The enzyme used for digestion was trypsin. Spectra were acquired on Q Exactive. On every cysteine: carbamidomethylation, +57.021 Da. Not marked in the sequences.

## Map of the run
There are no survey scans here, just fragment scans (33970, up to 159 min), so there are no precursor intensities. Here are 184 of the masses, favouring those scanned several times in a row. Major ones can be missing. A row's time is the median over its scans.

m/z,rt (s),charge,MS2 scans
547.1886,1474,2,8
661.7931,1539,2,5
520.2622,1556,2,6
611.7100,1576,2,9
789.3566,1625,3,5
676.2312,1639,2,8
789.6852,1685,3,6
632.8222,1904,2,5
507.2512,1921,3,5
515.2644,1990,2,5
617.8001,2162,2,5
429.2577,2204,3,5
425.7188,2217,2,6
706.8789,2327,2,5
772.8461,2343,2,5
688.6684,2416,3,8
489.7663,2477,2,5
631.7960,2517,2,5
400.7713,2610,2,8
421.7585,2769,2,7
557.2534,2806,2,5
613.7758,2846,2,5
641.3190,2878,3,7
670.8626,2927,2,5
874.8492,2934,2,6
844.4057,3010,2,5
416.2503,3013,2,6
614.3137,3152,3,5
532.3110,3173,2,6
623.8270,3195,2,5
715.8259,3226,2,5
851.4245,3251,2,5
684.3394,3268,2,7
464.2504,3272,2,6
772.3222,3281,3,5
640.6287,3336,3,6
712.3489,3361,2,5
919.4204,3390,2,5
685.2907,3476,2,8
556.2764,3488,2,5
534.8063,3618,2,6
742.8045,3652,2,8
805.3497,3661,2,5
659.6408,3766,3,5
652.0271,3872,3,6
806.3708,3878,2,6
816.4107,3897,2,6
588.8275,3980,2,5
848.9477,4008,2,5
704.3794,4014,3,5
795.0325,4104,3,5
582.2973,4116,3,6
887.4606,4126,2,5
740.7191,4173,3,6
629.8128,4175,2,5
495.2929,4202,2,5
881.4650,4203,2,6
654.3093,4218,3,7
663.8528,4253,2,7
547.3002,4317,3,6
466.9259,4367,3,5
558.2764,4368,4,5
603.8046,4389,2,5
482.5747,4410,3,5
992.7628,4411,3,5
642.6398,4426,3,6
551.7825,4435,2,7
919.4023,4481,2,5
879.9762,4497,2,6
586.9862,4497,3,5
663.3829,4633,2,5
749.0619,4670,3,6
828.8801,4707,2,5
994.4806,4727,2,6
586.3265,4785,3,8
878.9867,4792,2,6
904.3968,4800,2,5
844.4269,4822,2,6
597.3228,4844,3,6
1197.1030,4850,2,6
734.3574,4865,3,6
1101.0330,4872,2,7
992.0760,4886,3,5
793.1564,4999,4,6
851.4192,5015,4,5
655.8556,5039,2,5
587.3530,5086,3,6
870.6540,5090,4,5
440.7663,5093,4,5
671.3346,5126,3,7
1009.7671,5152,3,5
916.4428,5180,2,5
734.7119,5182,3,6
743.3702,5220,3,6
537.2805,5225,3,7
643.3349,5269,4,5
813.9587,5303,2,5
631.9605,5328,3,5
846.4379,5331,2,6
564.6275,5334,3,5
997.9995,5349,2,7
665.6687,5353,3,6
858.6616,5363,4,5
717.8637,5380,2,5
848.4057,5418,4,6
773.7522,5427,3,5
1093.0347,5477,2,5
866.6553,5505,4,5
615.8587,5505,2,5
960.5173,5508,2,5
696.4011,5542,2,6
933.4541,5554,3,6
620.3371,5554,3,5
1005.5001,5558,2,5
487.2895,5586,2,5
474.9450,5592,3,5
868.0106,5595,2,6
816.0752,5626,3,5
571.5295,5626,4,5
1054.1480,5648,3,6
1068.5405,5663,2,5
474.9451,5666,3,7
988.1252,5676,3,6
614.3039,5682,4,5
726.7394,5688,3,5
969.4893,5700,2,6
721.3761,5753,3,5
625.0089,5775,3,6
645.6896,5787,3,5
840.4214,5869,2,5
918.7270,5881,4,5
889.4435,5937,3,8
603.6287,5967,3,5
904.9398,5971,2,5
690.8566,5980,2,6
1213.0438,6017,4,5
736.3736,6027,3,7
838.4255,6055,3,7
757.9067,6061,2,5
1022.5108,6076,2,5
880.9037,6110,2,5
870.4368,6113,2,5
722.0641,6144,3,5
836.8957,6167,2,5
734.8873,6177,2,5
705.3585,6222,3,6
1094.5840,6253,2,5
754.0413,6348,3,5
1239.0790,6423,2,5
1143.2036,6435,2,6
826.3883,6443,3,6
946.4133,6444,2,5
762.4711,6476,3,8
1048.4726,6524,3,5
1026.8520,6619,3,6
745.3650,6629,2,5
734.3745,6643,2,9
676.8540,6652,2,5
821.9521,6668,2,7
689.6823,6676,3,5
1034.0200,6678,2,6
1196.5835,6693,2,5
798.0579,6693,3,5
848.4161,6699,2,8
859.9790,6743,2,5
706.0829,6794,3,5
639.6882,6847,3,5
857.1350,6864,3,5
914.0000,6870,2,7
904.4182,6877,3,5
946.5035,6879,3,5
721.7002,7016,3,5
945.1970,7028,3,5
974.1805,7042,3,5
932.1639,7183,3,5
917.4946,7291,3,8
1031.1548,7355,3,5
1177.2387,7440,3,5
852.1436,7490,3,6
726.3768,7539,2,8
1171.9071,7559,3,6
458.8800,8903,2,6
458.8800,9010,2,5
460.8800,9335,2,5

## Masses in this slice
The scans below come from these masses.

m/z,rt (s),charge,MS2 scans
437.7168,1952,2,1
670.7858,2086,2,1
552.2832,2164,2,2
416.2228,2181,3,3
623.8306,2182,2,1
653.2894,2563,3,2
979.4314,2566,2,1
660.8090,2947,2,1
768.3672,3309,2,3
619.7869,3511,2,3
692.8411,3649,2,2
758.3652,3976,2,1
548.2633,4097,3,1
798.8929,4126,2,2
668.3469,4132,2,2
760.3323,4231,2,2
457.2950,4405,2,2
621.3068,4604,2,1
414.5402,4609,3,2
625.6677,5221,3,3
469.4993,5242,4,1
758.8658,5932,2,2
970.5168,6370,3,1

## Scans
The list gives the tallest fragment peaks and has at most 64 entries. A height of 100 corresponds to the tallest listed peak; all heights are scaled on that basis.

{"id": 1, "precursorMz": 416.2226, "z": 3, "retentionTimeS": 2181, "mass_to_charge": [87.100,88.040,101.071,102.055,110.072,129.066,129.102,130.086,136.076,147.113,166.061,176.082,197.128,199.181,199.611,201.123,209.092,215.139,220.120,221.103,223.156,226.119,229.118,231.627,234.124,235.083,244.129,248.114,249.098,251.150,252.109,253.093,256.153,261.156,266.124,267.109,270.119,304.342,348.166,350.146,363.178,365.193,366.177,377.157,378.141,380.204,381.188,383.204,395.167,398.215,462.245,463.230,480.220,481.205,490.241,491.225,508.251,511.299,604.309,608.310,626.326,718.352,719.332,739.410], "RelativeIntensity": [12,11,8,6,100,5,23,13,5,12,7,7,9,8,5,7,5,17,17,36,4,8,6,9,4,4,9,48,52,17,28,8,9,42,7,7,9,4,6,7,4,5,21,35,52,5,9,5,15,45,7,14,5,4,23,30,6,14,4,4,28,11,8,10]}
Best hit: QHEILDLHNK
How sure: 0.99
Runners-up: n/a
What each peak is: D immonium at 88.040, a(1) at 101.071, E immonium at 102.055, H immonium at 110.072, y(1)-H2O at 129.102, y(1)-NH3 at 130.086, y(1) at 147.113, y(3)++ at 199.611, int(LD-CO) at 201.123, int(LH-CO) at 223.156, int(LD) at 229.118, y(2)-NH3 at 244.129, b(2)-H2O at 248.114, b(2)-NH3 at 249.098, int(LH) at 251.150, int(HN) at 252.109, y(4)++ at 256.153, y(2) at 261.156, b(2) at 266.124, int(HE) at 267.109, int(LHN) at 365.193, int(DLH) at 366.177, b(3)-H2O at 377.157, b(3)-NH3 at 378.141, y(3)-H2O at 380.204, y(3)-NH3 at 381.188, b(3) at 395.167, y(3) at 398.215, int(DLHN) at 480.220, b(4)-H2O at 490.241, b(4)-NH3 at 491.225, b(4) at 508.251, y(4) at 511.299, b(5)-NH3 at 604.309, y(5)-H2O at 608.310, y(5) at 626.326, b(6)-H2O at 718.352, b(6)-NH3 at 719.332, y(6) at 739.410

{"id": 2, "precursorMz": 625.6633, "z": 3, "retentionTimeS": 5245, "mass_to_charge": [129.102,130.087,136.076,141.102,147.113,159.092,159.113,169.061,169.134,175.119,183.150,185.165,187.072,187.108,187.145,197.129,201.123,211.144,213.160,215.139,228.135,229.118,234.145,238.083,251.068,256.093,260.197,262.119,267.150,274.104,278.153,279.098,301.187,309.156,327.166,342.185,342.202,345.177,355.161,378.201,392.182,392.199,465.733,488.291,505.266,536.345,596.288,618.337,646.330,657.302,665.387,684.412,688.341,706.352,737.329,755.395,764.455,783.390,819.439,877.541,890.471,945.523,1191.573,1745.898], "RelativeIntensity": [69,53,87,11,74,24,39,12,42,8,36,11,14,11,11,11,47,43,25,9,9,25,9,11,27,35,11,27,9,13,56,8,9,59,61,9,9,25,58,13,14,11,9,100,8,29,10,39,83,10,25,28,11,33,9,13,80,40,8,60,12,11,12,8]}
Best hit: DRFGGLHFFNPVPLMK
How sure: 0.90
Runners-up: n/a
What each peak is: y(1)-H2O at 129.102, y(1)-NH3 at 130.087, y(1) at 147.113, int(GGL) at 228.135, int(FGG) at 262.119, y(2) at 278.153, int(PLM) at 342.185, b(7)++ at 392.199, b(8)++ at 465.733, y(4) at 488.291, b(10)++ at 596.288, a(6) at 618.337, b(6) at 646.330, y(6) at 684.412, a(7) at 755.395, b(7) at 783.390, y(8) at 945.523, b(10) at 1191.573

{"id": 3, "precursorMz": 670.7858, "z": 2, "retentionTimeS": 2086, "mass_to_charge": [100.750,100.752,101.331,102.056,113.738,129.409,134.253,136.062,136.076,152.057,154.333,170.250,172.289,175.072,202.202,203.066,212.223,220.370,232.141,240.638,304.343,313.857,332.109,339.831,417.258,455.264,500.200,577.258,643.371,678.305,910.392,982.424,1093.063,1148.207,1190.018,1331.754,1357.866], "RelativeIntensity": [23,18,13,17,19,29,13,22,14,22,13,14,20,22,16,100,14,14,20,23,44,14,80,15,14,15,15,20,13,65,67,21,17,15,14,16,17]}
Best hit: SDEVTMTTEDGR
How sure: 0.99
Runners-up: n/a
What each peak is: E immonium at 102.056, a(2) at 175.072, b(2) at 203.066, y(2) at 232.141, b(3) at 332.109, y(5) at 577.258, y(6) at 678.305, y(8) at 910.392

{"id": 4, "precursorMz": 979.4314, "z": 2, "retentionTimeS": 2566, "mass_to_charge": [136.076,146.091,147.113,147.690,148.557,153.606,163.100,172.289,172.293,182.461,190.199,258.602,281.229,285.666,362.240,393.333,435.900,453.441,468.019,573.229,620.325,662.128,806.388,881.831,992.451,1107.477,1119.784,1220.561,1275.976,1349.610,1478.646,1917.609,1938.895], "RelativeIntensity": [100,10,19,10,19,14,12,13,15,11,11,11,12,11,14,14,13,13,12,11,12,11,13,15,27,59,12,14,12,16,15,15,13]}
Best hit: STYGAEELDGEADEESKK
How sure: 0.99
Runners-up: n/a
What each peak is: Y immonium at 136.076, y(1) at 147.113, y(3) at 362.240, y(5) at 620.325, y(7) at 806.388, y(9) at 992.451, y(10) at 1107.477, y(11) at 1220.561, y(12) at 1349.610, y(13) at 1478.646

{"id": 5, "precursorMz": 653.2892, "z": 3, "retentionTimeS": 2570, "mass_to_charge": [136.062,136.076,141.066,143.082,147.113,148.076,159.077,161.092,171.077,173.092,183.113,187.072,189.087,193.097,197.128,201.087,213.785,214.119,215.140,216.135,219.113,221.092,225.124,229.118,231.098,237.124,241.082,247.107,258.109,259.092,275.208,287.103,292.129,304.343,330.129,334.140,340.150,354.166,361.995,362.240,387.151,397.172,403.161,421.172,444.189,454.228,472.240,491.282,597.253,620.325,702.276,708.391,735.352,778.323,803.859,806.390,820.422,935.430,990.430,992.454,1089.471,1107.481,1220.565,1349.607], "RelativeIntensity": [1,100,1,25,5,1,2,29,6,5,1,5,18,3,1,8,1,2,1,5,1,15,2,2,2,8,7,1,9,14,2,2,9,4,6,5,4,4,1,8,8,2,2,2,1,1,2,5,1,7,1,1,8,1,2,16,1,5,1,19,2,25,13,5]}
Same neutral mass as scan 4, at another charge and at about the same time. Recurring here: scan 4's y(1), y(3), y(5), y(7), y(9), y(10), y(11) and y(12).
Best hit: STYGAEELDGEADEESKK
How sure: 0.99
Runners-up: n/a
What each peak is: Y immonium at 136.076, y(1) at 147.113, int(GE-CO) at 159.077, a(2) at 161.092, b(2)-H2O at 171.077, int(AE-CO) at 173.092, int(GE) at 187.072, b(2) at 189.087, int(YG-CO) at 193.097, int(AE) at 201.087, int(SK) at 216.135, int(YG) at 221.092, int(LD) at 229.118, int(EE-CO) at 231.098, int(EE-H2O) at 241.082, int(GAE) at 258.109, int(EE) at 259.092, y(2) at 275.208, int(YGA) at 292.129, int(AEE) at 330.129, b(3)-H2O at 334.140, y(3) at 362.240, int(GAEE) at 387.151, int(YGAE) at 421.172, y(4) at 491.282, y(5) at 620.325, y(6) at 735.352, y(15)++ at 803.859, y(7) at 806.390, y(8) at 935.430, y(9) at 992.454, y(10)-H2O at 1089.471, y(10) at 1107.481, y(11) at 1220.565, y(12) at 1349.607

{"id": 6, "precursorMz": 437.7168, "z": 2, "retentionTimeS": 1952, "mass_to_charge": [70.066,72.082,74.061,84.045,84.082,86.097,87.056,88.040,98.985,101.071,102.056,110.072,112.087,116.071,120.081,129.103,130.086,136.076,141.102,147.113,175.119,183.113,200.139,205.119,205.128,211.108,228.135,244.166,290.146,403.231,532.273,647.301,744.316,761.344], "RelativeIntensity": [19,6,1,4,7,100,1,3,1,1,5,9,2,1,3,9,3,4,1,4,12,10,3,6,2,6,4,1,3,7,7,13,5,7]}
Best hit: LNDELDR
How sure: 0.98
Runners-up: n/a
What each peak is: E-H2O immonium at 84.045, L/I immonium at 86.097, N immonium at 87.056, D immonium at 88.040, E immonium at 102.056, R-NH3 immonium at 112.087, y(1) at 175.119, a(2) at 200.139, b(2)-NH3 at 211.108, b(2) at 228.135, y(2) at 290.146, y(3) at 403.231, y(4) at 532.273, y(5) at 647.301, y(6)-NH3 at 744.316, y(6) at 761.344

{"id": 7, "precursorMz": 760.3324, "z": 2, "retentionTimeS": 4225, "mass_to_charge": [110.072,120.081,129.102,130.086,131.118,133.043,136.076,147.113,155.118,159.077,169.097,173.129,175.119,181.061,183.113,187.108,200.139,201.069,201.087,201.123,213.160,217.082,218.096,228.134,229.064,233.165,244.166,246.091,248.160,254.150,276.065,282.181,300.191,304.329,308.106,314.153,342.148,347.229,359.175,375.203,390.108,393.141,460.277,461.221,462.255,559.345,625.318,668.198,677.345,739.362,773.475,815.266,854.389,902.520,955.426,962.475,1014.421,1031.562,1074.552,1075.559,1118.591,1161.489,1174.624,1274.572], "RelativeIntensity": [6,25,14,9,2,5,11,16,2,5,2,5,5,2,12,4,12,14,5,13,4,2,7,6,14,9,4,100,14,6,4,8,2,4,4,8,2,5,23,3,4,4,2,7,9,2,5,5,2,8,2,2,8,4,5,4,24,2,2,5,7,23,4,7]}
Best hit: MNLFCDNYDVTK
How sure: 0.99
Runners-up: n/a
What each peak is: F immonium at 120.081, y(1)-H2O at 129.102, y(1)-NH3 at 130.086, C(cam) immonium at 133.043, Y immonium at 136.076, y(1) at 147.113, int(VT-CO) at 173.129, int(VT-H2O) at 183.113, int(NL-CO) at 200.139, int(VT) at 201.123, a(2) at 218.096, int(NL) at 228.134, b(2)-NH3 at 229.064, b(2) at 246.091, y(2) at 248.160, int(CD) at 276.065, int(FC) at 308.106, b(3)-NH3 at 342.148, y(3) at 347.229, b(3) at 359.175, int(NLF) at 375.203, int(CDN) at 390.108, int(DNY) at 393.141, y(4) at 462.255, y(5) at 625.318, y(6) at 739.362, y(7) at 854.389, y(8) at 1014.421, y(9) at 1161.489, y(10) at 1274.572

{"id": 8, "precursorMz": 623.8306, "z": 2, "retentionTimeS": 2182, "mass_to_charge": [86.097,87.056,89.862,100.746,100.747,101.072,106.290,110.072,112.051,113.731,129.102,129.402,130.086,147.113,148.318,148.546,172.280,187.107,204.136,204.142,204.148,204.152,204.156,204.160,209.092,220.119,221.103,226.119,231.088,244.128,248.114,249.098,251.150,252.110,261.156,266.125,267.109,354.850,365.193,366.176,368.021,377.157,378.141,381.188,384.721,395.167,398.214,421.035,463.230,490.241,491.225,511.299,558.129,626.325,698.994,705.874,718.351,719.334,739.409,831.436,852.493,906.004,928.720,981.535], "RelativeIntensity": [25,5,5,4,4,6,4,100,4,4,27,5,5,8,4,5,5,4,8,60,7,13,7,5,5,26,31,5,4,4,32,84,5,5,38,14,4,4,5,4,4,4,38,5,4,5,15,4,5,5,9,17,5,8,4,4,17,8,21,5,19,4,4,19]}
Same neutral mass as scan 1, at another charge and at about the same time. Shared peaks include scan 1's b(2), b(3), y(1), y(2), y(3), y(4), y(5) and y(6).
Best hit: QHEILDLHNK
How sure: 0.99
Runners-up: n/a
What each peak is: L/I immonium at 86.097, N immonium at 87.056, a(1) at 101.072, H immonium at 110.072, y(1)-H2O at 129.102, y(1)-NH3 at 130.086, y(1) at 147.113, y(2)-NH3 at 244.128, b(2)-H2O at 248.114, b(2)-NH3 at 249.098, int(LH) at 251.150, int(HN) at 252.110, y(2) at 261.156, b(2) at 266.125, int(HE) at 267.109, int(LHN) at 365.193, int(DLH) at 366.176, b(3)-H2O at 377.157, b(3)-NH3 at 378.141, y(3)-NH3 at 381.188, b(3) at 395.167, y(3) at 398.214, b(4)-H2O at 490.241, b(4)-NH3 at 491.225, y(4) at 511.299, y(5) at 626.325, b(6)-H2O at 718.351, b(6)-NH3 at 719.334, y(6) at 739.409, b(7)-H2O at 831.436, y(7) at 852.493, y(8) at 981.535

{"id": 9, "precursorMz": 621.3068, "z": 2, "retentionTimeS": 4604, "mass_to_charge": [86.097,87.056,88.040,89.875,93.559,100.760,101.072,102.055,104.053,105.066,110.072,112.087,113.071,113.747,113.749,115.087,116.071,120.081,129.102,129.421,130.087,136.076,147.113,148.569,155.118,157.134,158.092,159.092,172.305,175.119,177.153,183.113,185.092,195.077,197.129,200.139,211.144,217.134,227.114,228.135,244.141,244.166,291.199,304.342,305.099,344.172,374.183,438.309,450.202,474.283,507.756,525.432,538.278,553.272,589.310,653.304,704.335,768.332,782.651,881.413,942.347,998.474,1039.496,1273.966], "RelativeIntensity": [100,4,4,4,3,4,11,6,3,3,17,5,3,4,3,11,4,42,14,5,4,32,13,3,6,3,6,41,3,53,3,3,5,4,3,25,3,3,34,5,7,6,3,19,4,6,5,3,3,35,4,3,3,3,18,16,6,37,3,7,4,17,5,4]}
Best hit: SRFFDDLWR
How sure: 0.99
Runners-up: n/a
What each peak is: L/I immonium at 86.097, D immonium at 88.040, R-NH3 immonium at 112.087, F immonium at 120.081, y(1)-NH3 at 158.092, W immonium at 159.092, y(1) at 175.119, b(2)-NH3 at 227.114, b(2) at 244.141, y(2)-NH3 at 344.172, b(3)-NH3 at 374.183, y(3) at 474.283, b(4) at 538.278, y(4) at 589.310, b(5) at 653.304, y(5) at 704.335, b(6) at 768.332, b(7) at 881.413, y(7) at 998.474

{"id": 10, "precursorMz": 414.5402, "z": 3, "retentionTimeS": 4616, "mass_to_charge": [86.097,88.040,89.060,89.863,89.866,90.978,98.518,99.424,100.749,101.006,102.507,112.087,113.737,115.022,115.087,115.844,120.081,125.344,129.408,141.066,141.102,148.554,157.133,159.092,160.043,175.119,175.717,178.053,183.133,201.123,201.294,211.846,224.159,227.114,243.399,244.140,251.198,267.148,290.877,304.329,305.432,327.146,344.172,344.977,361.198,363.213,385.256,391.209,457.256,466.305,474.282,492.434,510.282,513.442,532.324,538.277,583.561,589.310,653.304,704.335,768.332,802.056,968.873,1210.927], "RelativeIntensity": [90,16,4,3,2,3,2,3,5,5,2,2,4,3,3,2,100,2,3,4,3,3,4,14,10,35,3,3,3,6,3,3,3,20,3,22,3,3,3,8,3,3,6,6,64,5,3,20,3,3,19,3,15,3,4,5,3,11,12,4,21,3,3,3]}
The same neutral mass as scan 9, in a different charge state and at about the same time. The peaks in common include that scan's b(2), b(4), b(5), b(6), y(1), y(3), y(4) and y(5).
Best hit: SRFFDDLWR
How sure: 0.99
Runners-up: n/a
What each peak is: L/I immonium at 86.097, D immonium at 88.040, R-NH3 immonium at 112.087, F immonium at 120.081, W immonium at 159.092, y(1) at 175.119, b(2)-NH3 at 227.114, b(2) at 244.140, y(2)-NH3 at 344.172, y(2) at 361.198, a(3) at 363.213, b(3) at 391.209, y(3)-NH3 at 457.256, y(3) at 474.282, a(4) at 510.282, b(4) at 538.277, y(4) at 589.310, b(5) at 653.304, y(5) at 704.335, b(6) at 768.332

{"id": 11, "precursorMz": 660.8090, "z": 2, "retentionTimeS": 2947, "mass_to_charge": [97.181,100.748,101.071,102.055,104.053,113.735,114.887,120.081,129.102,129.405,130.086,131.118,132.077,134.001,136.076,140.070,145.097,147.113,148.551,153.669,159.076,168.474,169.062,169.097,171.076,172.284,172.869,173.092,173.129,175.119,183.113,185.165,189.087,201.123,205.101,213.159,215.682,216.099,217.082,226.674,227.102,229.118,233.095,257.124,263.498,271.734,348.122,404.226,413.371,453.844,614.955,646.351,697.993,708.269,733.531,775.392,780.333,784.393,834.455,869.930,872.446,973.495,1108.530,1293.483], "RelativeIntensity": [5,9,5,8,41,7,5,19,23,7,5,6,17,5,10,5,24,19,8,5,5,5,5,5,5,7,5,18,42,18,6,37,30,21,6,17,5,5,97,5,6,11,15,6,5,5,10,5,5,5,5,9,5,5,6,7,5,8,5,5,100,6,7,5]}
Best hit: SEMTPEELTQR
How sure: 0.99
Runners-up: n/a
What each peak is: Q immonium at 101.071, E immonium at 102.055, M immonium at 104.053, y(1) at 175.119, a(2) at 189.087, b(2) at 217.082, b(3) at 348.122, y(3) at 404.226, y(5) at 646.351, y(6) at 775.392, y(7) at 872.446, y(8) at 973.495

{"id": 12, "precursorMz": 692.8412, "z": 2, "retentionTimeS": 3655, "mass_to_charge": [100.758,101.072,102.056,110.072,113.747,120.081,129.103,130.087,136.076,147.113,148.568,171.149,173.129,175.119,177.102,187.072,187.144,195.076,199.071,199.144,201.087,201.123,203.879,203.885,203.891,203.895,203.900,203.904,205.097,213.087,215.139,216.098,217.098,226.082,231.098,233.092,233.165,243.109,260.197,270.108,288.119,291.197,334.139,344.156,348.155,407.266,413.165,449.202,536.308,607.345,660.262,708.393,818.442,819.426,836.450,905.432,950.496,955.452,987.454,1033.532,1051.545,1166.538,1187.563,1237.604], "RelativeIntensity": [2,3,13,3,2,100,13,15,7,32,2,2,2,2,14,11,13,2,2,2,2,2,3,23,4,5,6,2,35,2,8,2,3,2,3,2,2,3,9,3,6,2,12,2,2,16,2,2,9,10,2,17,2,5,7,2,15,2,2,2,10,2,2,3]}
Best hit: FGETNQTAEFLK
How sure: 0.99
Runners-up: n/a
What each peak is: Q immonium at 101.072, E immonium at 102.056, F immonium at 120.081, y(1)-H2O at 129.103, y(1)-NH3 at 130.087, y(1) at 147.113, a(2) at 177.102, int(GE) at 187.072, int(AE) at 201.087, b(2) at 205.097, int(ET-H2O) at 213.087, int(TN) at 216.098, int(ET) at 231.098, int(NQ) at 243.109, y(2) at 260.197, int(GET-H2O) at 270.108, int(GET) at 288.119, b(3) at 334.139, int(TNQ) at 344.156, int(AEF) at 348.155, y(3) at 407.266, int(TAEF) at 449.202, y(4) at 536.308, y(5) at 607.345, b(6)-NH3 at 660.262, y(6) at 708.393, y(7)-H2O at 818.442, y(7)-NH3 at 819.426, y(7) at 836.450, y(8) at 950.496, y(9)-H2O at 1033.532, y(9) at 1051.545, y(11) at 1237.604

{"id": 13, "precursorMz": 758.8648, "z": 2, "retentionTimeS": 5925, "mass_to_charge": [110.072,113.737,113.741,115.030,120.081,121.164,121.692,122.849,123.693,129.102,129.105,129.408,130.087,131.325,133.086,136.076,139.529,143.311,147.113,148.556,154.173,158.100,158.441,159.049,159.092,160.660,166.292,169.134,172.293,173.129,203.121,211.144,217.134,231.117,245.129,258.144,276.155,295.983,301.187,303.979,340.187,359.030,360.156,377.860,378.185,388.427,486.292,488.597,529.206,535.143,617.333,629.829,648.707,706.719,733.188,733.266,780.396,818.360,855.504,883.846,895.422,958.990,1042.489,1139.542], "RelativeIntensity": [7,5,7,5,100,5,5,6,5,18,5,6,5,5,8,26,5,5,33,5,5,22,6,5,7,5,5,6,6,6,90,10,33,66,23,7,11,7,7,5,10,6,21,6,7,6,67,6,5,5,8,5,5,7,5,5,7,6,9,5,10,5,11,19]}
Best hit: MVFPFDYMPIEK
How sure: 0.99
Runners-up: n/a
What each peak is: F immonium at 120.081, y(1)-H2O at 129.102, y(1)-NH3 at 130.087, Y immonium at 136.076, y(1) at 147.113, a(2) at 203.121, int(PI) at 211.144, int(FP-CO) at 217.134, b(2) at 231.117, int(FP) at 245.129, y(2)-H2O at 258.144, y(2) at 276.155, int(PIE) at 340.187, int(PFD) at 360.156, b(3) at 378.185, y(4) at 486.292, y(5) at 617.333, y(6) at 780.396, y(7) at 895.422, y(8) at 1042.489, y(9) at 1139.542

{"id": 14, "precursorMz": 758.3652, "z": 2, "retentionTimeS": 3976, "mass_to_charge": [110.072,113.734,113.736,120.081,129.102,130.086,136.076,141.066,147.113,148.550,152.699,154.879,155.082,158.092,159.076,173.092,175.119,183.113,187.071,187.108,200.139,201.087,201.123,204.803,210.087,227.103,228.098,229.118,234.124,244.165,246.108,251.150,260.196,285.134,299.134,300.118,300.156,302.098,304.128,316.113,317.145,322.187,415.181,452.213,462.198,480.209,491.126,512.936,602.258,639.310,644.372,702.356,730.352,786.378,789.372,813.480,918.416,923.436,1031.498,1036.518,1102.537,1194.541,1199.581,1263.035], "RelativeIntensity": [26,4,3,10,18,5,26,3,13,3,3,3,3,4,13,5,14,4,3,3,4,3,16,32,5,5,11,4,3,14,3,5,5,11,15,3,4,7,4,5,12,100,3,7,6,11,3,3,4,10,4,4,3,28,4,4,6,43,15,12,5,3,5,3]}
Best hit: ASSAYIHFTTDFR
How sure: 0.99
Runners-up: n/a
What each peak is: H immonium at 110.072, F immonium at 120.081, Y immonium at 136.076, b(2)-H2O at 141.066, y(1)-NH3 at 158.092, b(2) at 159.076, y(1) at 175.119, b(3)-H2O at 228.098, b(3) at 246.108, int(IH) at 251.150, int(HF) at 285.134, b(4)-H2O at 299.134, b(4) at 317.145, y(2) at 322.187, a(5) at 452.213, b(5)-H2O at 462.198, b(5) at 480.209, y(5) at 639.310, a(7) at 702.356, b(7) at 730.352, y(6) at 786.378, y(7) at 923.436, y(8) at 1036.518, b(11) at 1194.541, y(9) at 1199.581

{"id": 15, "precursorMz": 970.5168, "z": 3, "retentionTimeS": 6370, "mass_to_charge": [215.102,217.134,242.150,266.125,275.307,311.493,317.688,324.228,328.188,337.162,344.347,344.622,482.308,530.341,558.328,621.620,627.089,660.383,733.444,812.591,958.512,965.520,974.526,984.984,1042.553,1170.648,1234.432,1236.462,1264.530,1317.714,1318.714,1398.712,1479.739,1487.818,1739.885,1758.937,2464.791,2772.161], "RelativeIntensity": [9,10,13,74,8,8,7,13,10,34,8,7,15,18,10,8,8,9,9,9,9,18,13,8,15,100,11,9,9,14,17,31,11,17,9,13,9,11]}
Best hit: GHAAPILYAAWAEAGLFPVSELDNLRK
How sure: 0.90
Runners-up: n/a
What each peak is: int(AGL) at 242.150, b(3) at 266.125, int(PIL) at 324.228, b(4) at 337.162, y(4) at 530.341, int(PILYA) at 558.328, b(7) at 660.383, b(10) at 965.520, y(8) at 974.526, y(10) at 1170.648, y(11) at 1317.714, y(11) M+1 at 1318.714, b(15) at 1479.739, y(13) at 1487.818, b(17) at 1739.885, y(16) at 1758.937

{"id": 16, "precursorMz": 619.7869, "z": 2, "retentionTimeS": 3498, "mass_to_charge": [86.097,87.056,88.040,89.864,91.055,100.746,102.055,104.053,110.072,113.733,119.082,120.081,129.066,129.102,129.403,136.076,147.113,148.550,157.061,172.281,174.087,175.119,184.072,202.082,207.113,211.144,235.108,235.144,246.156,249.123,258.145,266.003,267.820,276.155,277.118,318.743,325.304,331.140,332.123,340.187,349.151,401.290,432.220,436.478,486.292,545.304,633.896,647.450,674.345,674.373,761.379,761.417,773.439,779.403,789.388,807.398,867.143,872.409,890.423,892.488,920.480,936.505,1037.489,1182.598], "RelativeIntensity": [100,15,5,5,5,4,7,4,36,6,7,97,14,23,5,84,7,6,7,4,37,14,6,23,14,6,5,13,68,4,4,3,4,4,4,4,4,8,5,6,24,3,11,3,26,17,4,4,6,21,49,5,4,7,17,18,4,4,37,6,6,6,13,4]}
Best hit: NSFESELADAR
How sure: 0.99
Runners-up: n/a
What each peak is: L/I immonium at 86.097, a(1) at 87.056, D immonium at 88.040, E immonium at 102.055, F immonium at 120.081, a(2) at 174.087, y(1) at 175.119, b(2)-H2O at 184.072, b(2) at 202.082, int(SF-CO) at 207.113, int(SF) at 235.108, y(2) at 246.156, int(FE-CO) at 249.123, int(FE) at 277.118, b(3)-H2O at 331.140, b(3)-NH3 at 332.123, b(3) at 349.151, y(4) at 432.220, y(5) at 545.304, y(6) at 674.345, y(7) at 761.379, y(8)-H2O at 872.409, y(8) at 890.423, y(9) at 1037.489

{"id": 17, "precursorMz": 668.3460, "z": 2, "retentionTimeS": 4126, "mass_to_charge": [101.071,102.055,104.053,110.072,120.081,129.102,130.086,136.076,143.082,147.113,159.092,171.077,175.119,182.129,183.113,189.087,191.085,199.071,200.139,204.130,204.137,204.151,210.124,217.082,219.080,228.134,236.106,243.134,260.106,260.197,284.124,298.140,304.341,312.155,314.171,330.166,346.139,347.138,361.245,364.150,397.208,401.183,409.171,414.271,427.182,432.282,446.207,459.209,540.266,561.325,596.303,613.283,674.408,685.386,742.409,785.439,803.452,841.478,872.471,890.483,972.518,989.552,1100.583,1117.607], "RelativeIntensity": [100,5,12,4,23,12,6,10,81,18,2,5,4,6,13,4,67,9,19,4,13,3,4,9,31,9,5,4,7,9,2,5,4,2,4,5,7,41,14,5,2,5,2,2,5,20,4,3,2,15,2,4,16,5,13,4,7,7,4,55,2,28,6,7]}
Best hit: unknown

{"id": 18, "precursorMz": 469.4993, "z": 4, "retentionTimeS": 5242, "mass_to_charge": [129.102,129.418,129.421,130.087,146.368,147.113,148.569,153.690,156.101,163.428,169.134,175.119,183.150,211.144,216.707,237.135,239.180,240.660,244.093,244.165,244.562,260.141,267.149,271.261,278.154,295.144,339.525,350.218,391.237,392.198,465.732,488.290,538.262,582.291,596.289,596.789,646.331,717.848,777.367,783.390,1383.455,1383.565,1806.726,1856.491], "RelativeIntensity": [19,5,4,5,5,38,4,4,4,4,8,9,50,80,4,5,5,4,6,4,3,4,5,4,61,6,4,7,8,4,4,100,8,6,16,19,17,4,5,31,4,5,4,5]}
Same neutral mass as scan 2, at another charge and at about the same time. The peaks in common include that scan's b(6), b(7), b(7)++, b(8)++, b(10)++, y(1), y(2) and y(4).
Best hit: DRFGGLHFFNPVPLMK
How sure: 0.99
Runners-up: n/a
What each peak is: y(1)-H2O at 129.102, y(1)-NH3 at 130.087, y(1) at 147.113, int(PL-CO) at 183.150, int(PL) at 211.144, y(2)-H2O at 260.141, int(FF-CO) at 267.149, y(2) at 278.154, int(FF) at 295.144, y(3) at 391.237, b(7)++ at 392.198, b(8)++ at 465.732, y(4) at 488.290, b(10)++ at 596.289, b(10)++ M+1 at 596.789, b(6) at 646.331, b(7) at 783.390

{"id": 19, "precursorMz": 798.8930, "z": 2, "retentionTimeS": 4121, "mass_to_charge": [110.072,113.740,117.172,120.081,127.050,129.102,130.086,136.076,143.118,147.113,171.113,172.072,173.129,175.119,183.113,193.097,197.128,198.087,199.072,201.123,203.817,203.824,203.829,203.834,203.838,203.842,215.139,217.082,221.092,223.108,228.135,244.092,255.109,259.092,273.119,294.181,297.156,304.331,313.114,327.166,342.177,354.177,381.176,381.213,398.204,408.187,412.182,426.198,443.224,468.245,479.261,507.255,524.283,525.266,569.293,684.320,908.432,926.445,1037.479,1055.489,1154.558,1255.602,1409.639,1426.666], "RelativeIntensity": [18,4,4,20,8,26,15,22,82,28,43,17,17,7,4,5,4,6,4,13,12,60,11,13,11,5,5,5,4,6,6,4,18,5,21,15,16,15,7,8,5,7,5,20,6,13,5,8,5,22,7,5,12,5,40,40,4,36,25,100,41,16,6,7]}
Best hit: GLGNTVEEIDTSSFK
How sure: 0.99
Runners-up: n/a
What each peak is: F immonium at 120.081, y(1)-H2O at 129.102, y(1)-NH3 at 130.086, a(2) at 143.118, y(1) at 147.113, b(2) at 171.113, int(GN) at 172.072, int(TV-CO) at 173.129, int(TV-H2O) at 183.113, int(DT-H2O) at 199.072, int(TV) at 201.123, int(DT) at 217.082, b(3) at 228.135, int(GNT-H2O) at 255.109, int(EE) at 259.092, int(GNT) at 273.119, y(2) at 294.181, b(4) at 342.177, y(3) at 381.213, b(5)-NH3 at 426.198, b(5) at 443.224, y(4) at 468.245, b(6)-H2O at 524.283, b(6)-NH3 at 525.266, y(5) at 569.293, y(6) at 684.320, y(8)-H2O at 908.432, y(8) at 926.445, y(9)-H2O at 1037.479, y(9) at 1055.489, y(10) at 1154.558, y(11) at 1255.602, y(13)-NH3 at 1409.639, y(13) at 1426.666

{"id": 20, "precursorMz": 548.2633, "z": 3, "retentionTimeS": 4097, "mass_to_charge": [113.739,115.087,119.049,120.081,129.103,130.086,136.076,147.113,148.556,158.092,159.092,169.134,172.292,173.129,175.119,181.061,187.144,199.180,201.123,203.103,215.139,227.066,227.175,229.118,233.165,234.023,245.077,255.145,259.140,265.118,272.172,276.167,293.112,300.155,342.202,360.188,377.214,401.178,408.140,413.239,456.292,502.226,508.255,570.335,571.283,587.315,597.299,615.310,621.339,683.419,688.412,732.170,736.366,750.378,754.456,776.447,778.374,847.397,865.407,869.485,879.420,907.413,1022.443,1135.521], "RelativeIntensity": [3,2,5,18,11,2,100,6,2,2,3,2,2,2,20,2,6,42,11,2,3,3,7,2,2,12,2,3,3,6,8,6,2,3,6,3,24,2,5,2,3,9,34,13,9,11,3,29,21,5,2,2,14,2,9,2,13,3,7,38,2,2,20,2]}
Best hit: ERDTIYEDLMTTR
How sure: 0.98
Runners-up: n/a
What each peak is: Y immonium at 136.076, y(1)-NH3 at 158.092, y(1) at 175.119, int(TI-CO) at 187.144, int(DL-CO) at 201.123, int(TT) at 203.103, int(TI) at 215.139, int(ED-H2O) at 227.066, int(DL) at 229.118, int(ED) at 245.077, y(2)-NH3 at 259.140, int(YE-CO) at 265.118, y(2) at 276.167, int(YE) at 293.112, y(3)-NH3 at 360.188, y(3) at 377.214, b(3) at 401.178, int(YED) at 408.140, b(4) at 502.226, y(4) at 508.255, y(9)++ at 571.283, a(5) at 587.315, b(5)-H2O at 597.299, b(5) at 615.310, y(5) at 621.339, y(6) at 736.366, a(6) at 750.378, b(6) at 778.374, y(7)-H2O at 847.397, y(7) at 865.407, a(7) at 879.420, b(7) at 907.413, b(8) at 1022.443, b(9) at 1135.521

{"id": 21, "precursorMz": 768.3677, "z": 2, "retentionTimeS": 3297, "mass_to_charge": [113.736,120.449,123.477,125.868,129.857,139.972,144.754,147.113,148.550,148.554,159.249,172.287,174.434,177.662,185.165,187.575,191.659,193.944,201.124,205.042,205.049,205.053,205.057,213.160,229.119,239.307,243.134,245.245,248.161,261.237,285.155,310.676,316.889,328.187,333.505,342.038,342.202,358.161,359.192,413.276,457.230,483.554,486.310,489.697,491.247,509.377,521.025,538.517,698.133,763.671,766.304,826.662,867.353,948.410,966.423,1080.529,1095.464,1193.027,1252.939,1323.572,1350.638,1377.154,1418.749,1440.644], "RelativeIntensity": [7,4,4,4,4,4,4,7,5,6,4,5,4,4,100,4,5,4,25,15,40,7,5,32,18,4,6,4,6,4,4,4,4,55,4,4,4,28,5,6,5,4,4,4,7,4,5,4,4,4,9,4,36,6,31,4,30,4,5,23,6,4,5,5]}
Best hit: LVDLEVTCDNETK
How sure: 0.99
Runners-up: n/a
What each peak is: y(1) at 147.113, a(2) at 185.165, int(VT) at 201.124, b(2) at 213.160, int(DL) at 229.119, int(LE) at 243.134, y(2) at 248.161, b(3) at 328.187, int(LEV) at 342.202, int(DLE) at 358.161, y(3)-H2O at 359.192, int(VDLE) at 457.230, y(4) at 491.247, y(6) at 766.304, y(7) at 867.353, y(8)-H2O at 948.410, y(8) at 966.423, y(9) at 1095.464, y(11) at 1323.572

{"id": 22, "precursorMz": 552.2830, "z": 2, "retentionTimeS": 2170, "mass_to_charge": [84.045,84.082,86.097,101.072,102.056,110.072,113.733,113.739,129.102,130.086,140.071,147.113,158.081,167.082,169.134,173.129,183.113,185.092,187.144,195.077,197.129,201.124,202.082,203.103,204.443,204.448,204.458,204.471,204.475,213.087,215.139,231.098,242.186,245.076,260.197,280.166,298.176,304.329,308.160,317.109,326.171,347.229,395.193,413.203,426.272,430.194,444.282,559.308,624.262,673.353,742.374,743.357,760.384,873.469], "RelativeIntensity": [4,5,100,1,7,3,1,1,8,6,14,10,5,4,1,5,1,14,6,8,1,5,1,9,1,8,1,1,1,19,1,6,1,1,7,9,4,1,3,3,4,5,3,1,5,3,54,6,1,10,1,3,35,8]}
Best hit: ETLSNDPSLK
How sure: 0.99
Runners-up: n/a
What each peak is: E-H2O immonium at 84.045, K-NH3 immonium at 84.082, L/I immonium at 86.097, a(1) at 102.056, y(1)-H2O at 129.102, y(1)-NH3 at 130.086, y(1) at 147.113, int(PS-H2O) at 167.082, int(LS-CO) at 173.129, int(LS-H2O) at 183.113, int(PS) at 185.092, int(TL-CO) at 187.144, int(TL-H2O) at 197.129, int(LS) at 201.124, int(SN) at 202.082, a(2) at 203.103, b(2)-H2O at 213.087, int(TL) at 215.139, b(2) at 231.098, y(2)-H2O at 242.186, y(2) at 260.197, int(PSL-H2O) at 280.166, int(PSL) at 298.176, int(SND) at 317.109, b(3)-H2O at 326.171, y(3) at 347.229, b(4)-H2O at 413.203, y(4)-H2O at 426.272, int(LSND) at 430.194, y(4) at 444.282, y(5) at 559.308, y(6) at 673.353, y(7)-H2O at 742.374, y(7)-NH3 at 743.357, y(7) at 760.384, y(8) at 873.469

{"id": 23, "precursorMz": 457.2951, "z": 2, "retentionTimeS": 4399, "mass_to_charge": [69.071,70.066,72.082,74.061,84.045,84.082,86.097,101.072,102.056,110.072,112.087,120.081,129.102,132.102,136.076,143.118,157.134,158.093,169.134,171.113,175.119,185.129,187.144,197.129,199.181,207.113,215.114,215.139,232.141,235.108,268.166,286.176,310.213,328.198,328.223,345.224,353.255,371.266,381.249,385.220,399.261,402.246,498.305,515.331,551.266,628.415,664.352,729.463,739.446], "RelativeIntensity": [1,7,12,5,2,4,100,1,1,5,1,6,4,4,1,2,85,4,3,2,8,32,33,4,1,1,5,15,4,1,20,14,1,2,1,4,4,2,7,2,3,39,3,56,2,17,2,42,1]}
Best hit: AITILGLGR
How sure: 0.99
Runners-up: n/a
What each peak is: T immonium at 74.061, L/I immonium at 86.097, R-NH3 immonium at 112.087, int(LG-CO) at 143.118, a(2) at 157.134, y(1)-NH3 at 158.093, int(LG) at 171.113, y(1) at 175.119, b(2) at 185.129, int(IT-CO) at 187.144, int(IT-H2O) at 197.129, y(2)-NH3 at 215.114, int(IT) at 215.139, y(2) at 232.141, b(3)-H2O at 268.166, b(3) at 286.176, int(ITI-H2O) at 310.213, y(3)-NH3 at 328.198, int(ITI) at 328.223, y(3) at 345.224, a(4) at 371.266, b(4)-H2O at 381.249, y(4)-NH3 at 385.220, b(4) at 399.261, y(4) at 402.246, y(5)-NH3 at 498.305, y(5) at 515.331, y(6) at 628.415, y(7) at 729.463

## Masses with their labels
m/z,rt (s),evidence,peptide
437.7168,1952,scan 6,LNDELDR
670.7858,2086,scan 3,SDEVTMTTEDGR
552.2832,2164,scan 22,ETLSNDPSLK
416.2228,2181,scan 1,QHEILDLHNK
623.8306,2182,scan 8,QHEILDLHNK
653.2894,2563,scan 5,STYGAEELDGEADEESKK
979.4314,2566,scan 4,STYGAEELDGEADEESKK
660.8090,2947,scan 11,SEMTPEELTQR
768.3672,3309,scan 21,LVDLEVTCDNETK
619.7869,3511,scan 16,NSFESELADAR
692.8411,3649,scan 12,FGETNQTAEFLK
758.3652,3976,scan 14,ASSAYIHFTTDFR
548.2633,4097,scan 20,ERDTIYEDLMTTR
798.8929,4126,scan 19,GLGNTVEEIDTSSFK
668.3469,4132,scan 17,unlabelled
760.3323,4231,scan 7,MNLFCDNYDVTK
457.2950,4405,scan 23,AITILGLGR
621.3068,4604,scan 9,SRFFDDLWR
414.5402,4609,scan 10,SRFFDDLWR
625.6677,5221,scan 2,DRFGGLHFFNPVPLMK
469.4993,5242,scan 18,DRFGGLHFFNPVPLMK
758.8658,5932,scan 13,MVFPFDYMPIEK
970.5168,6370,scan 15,GHAAPILYAAWAEAGLFPVSELDNLRK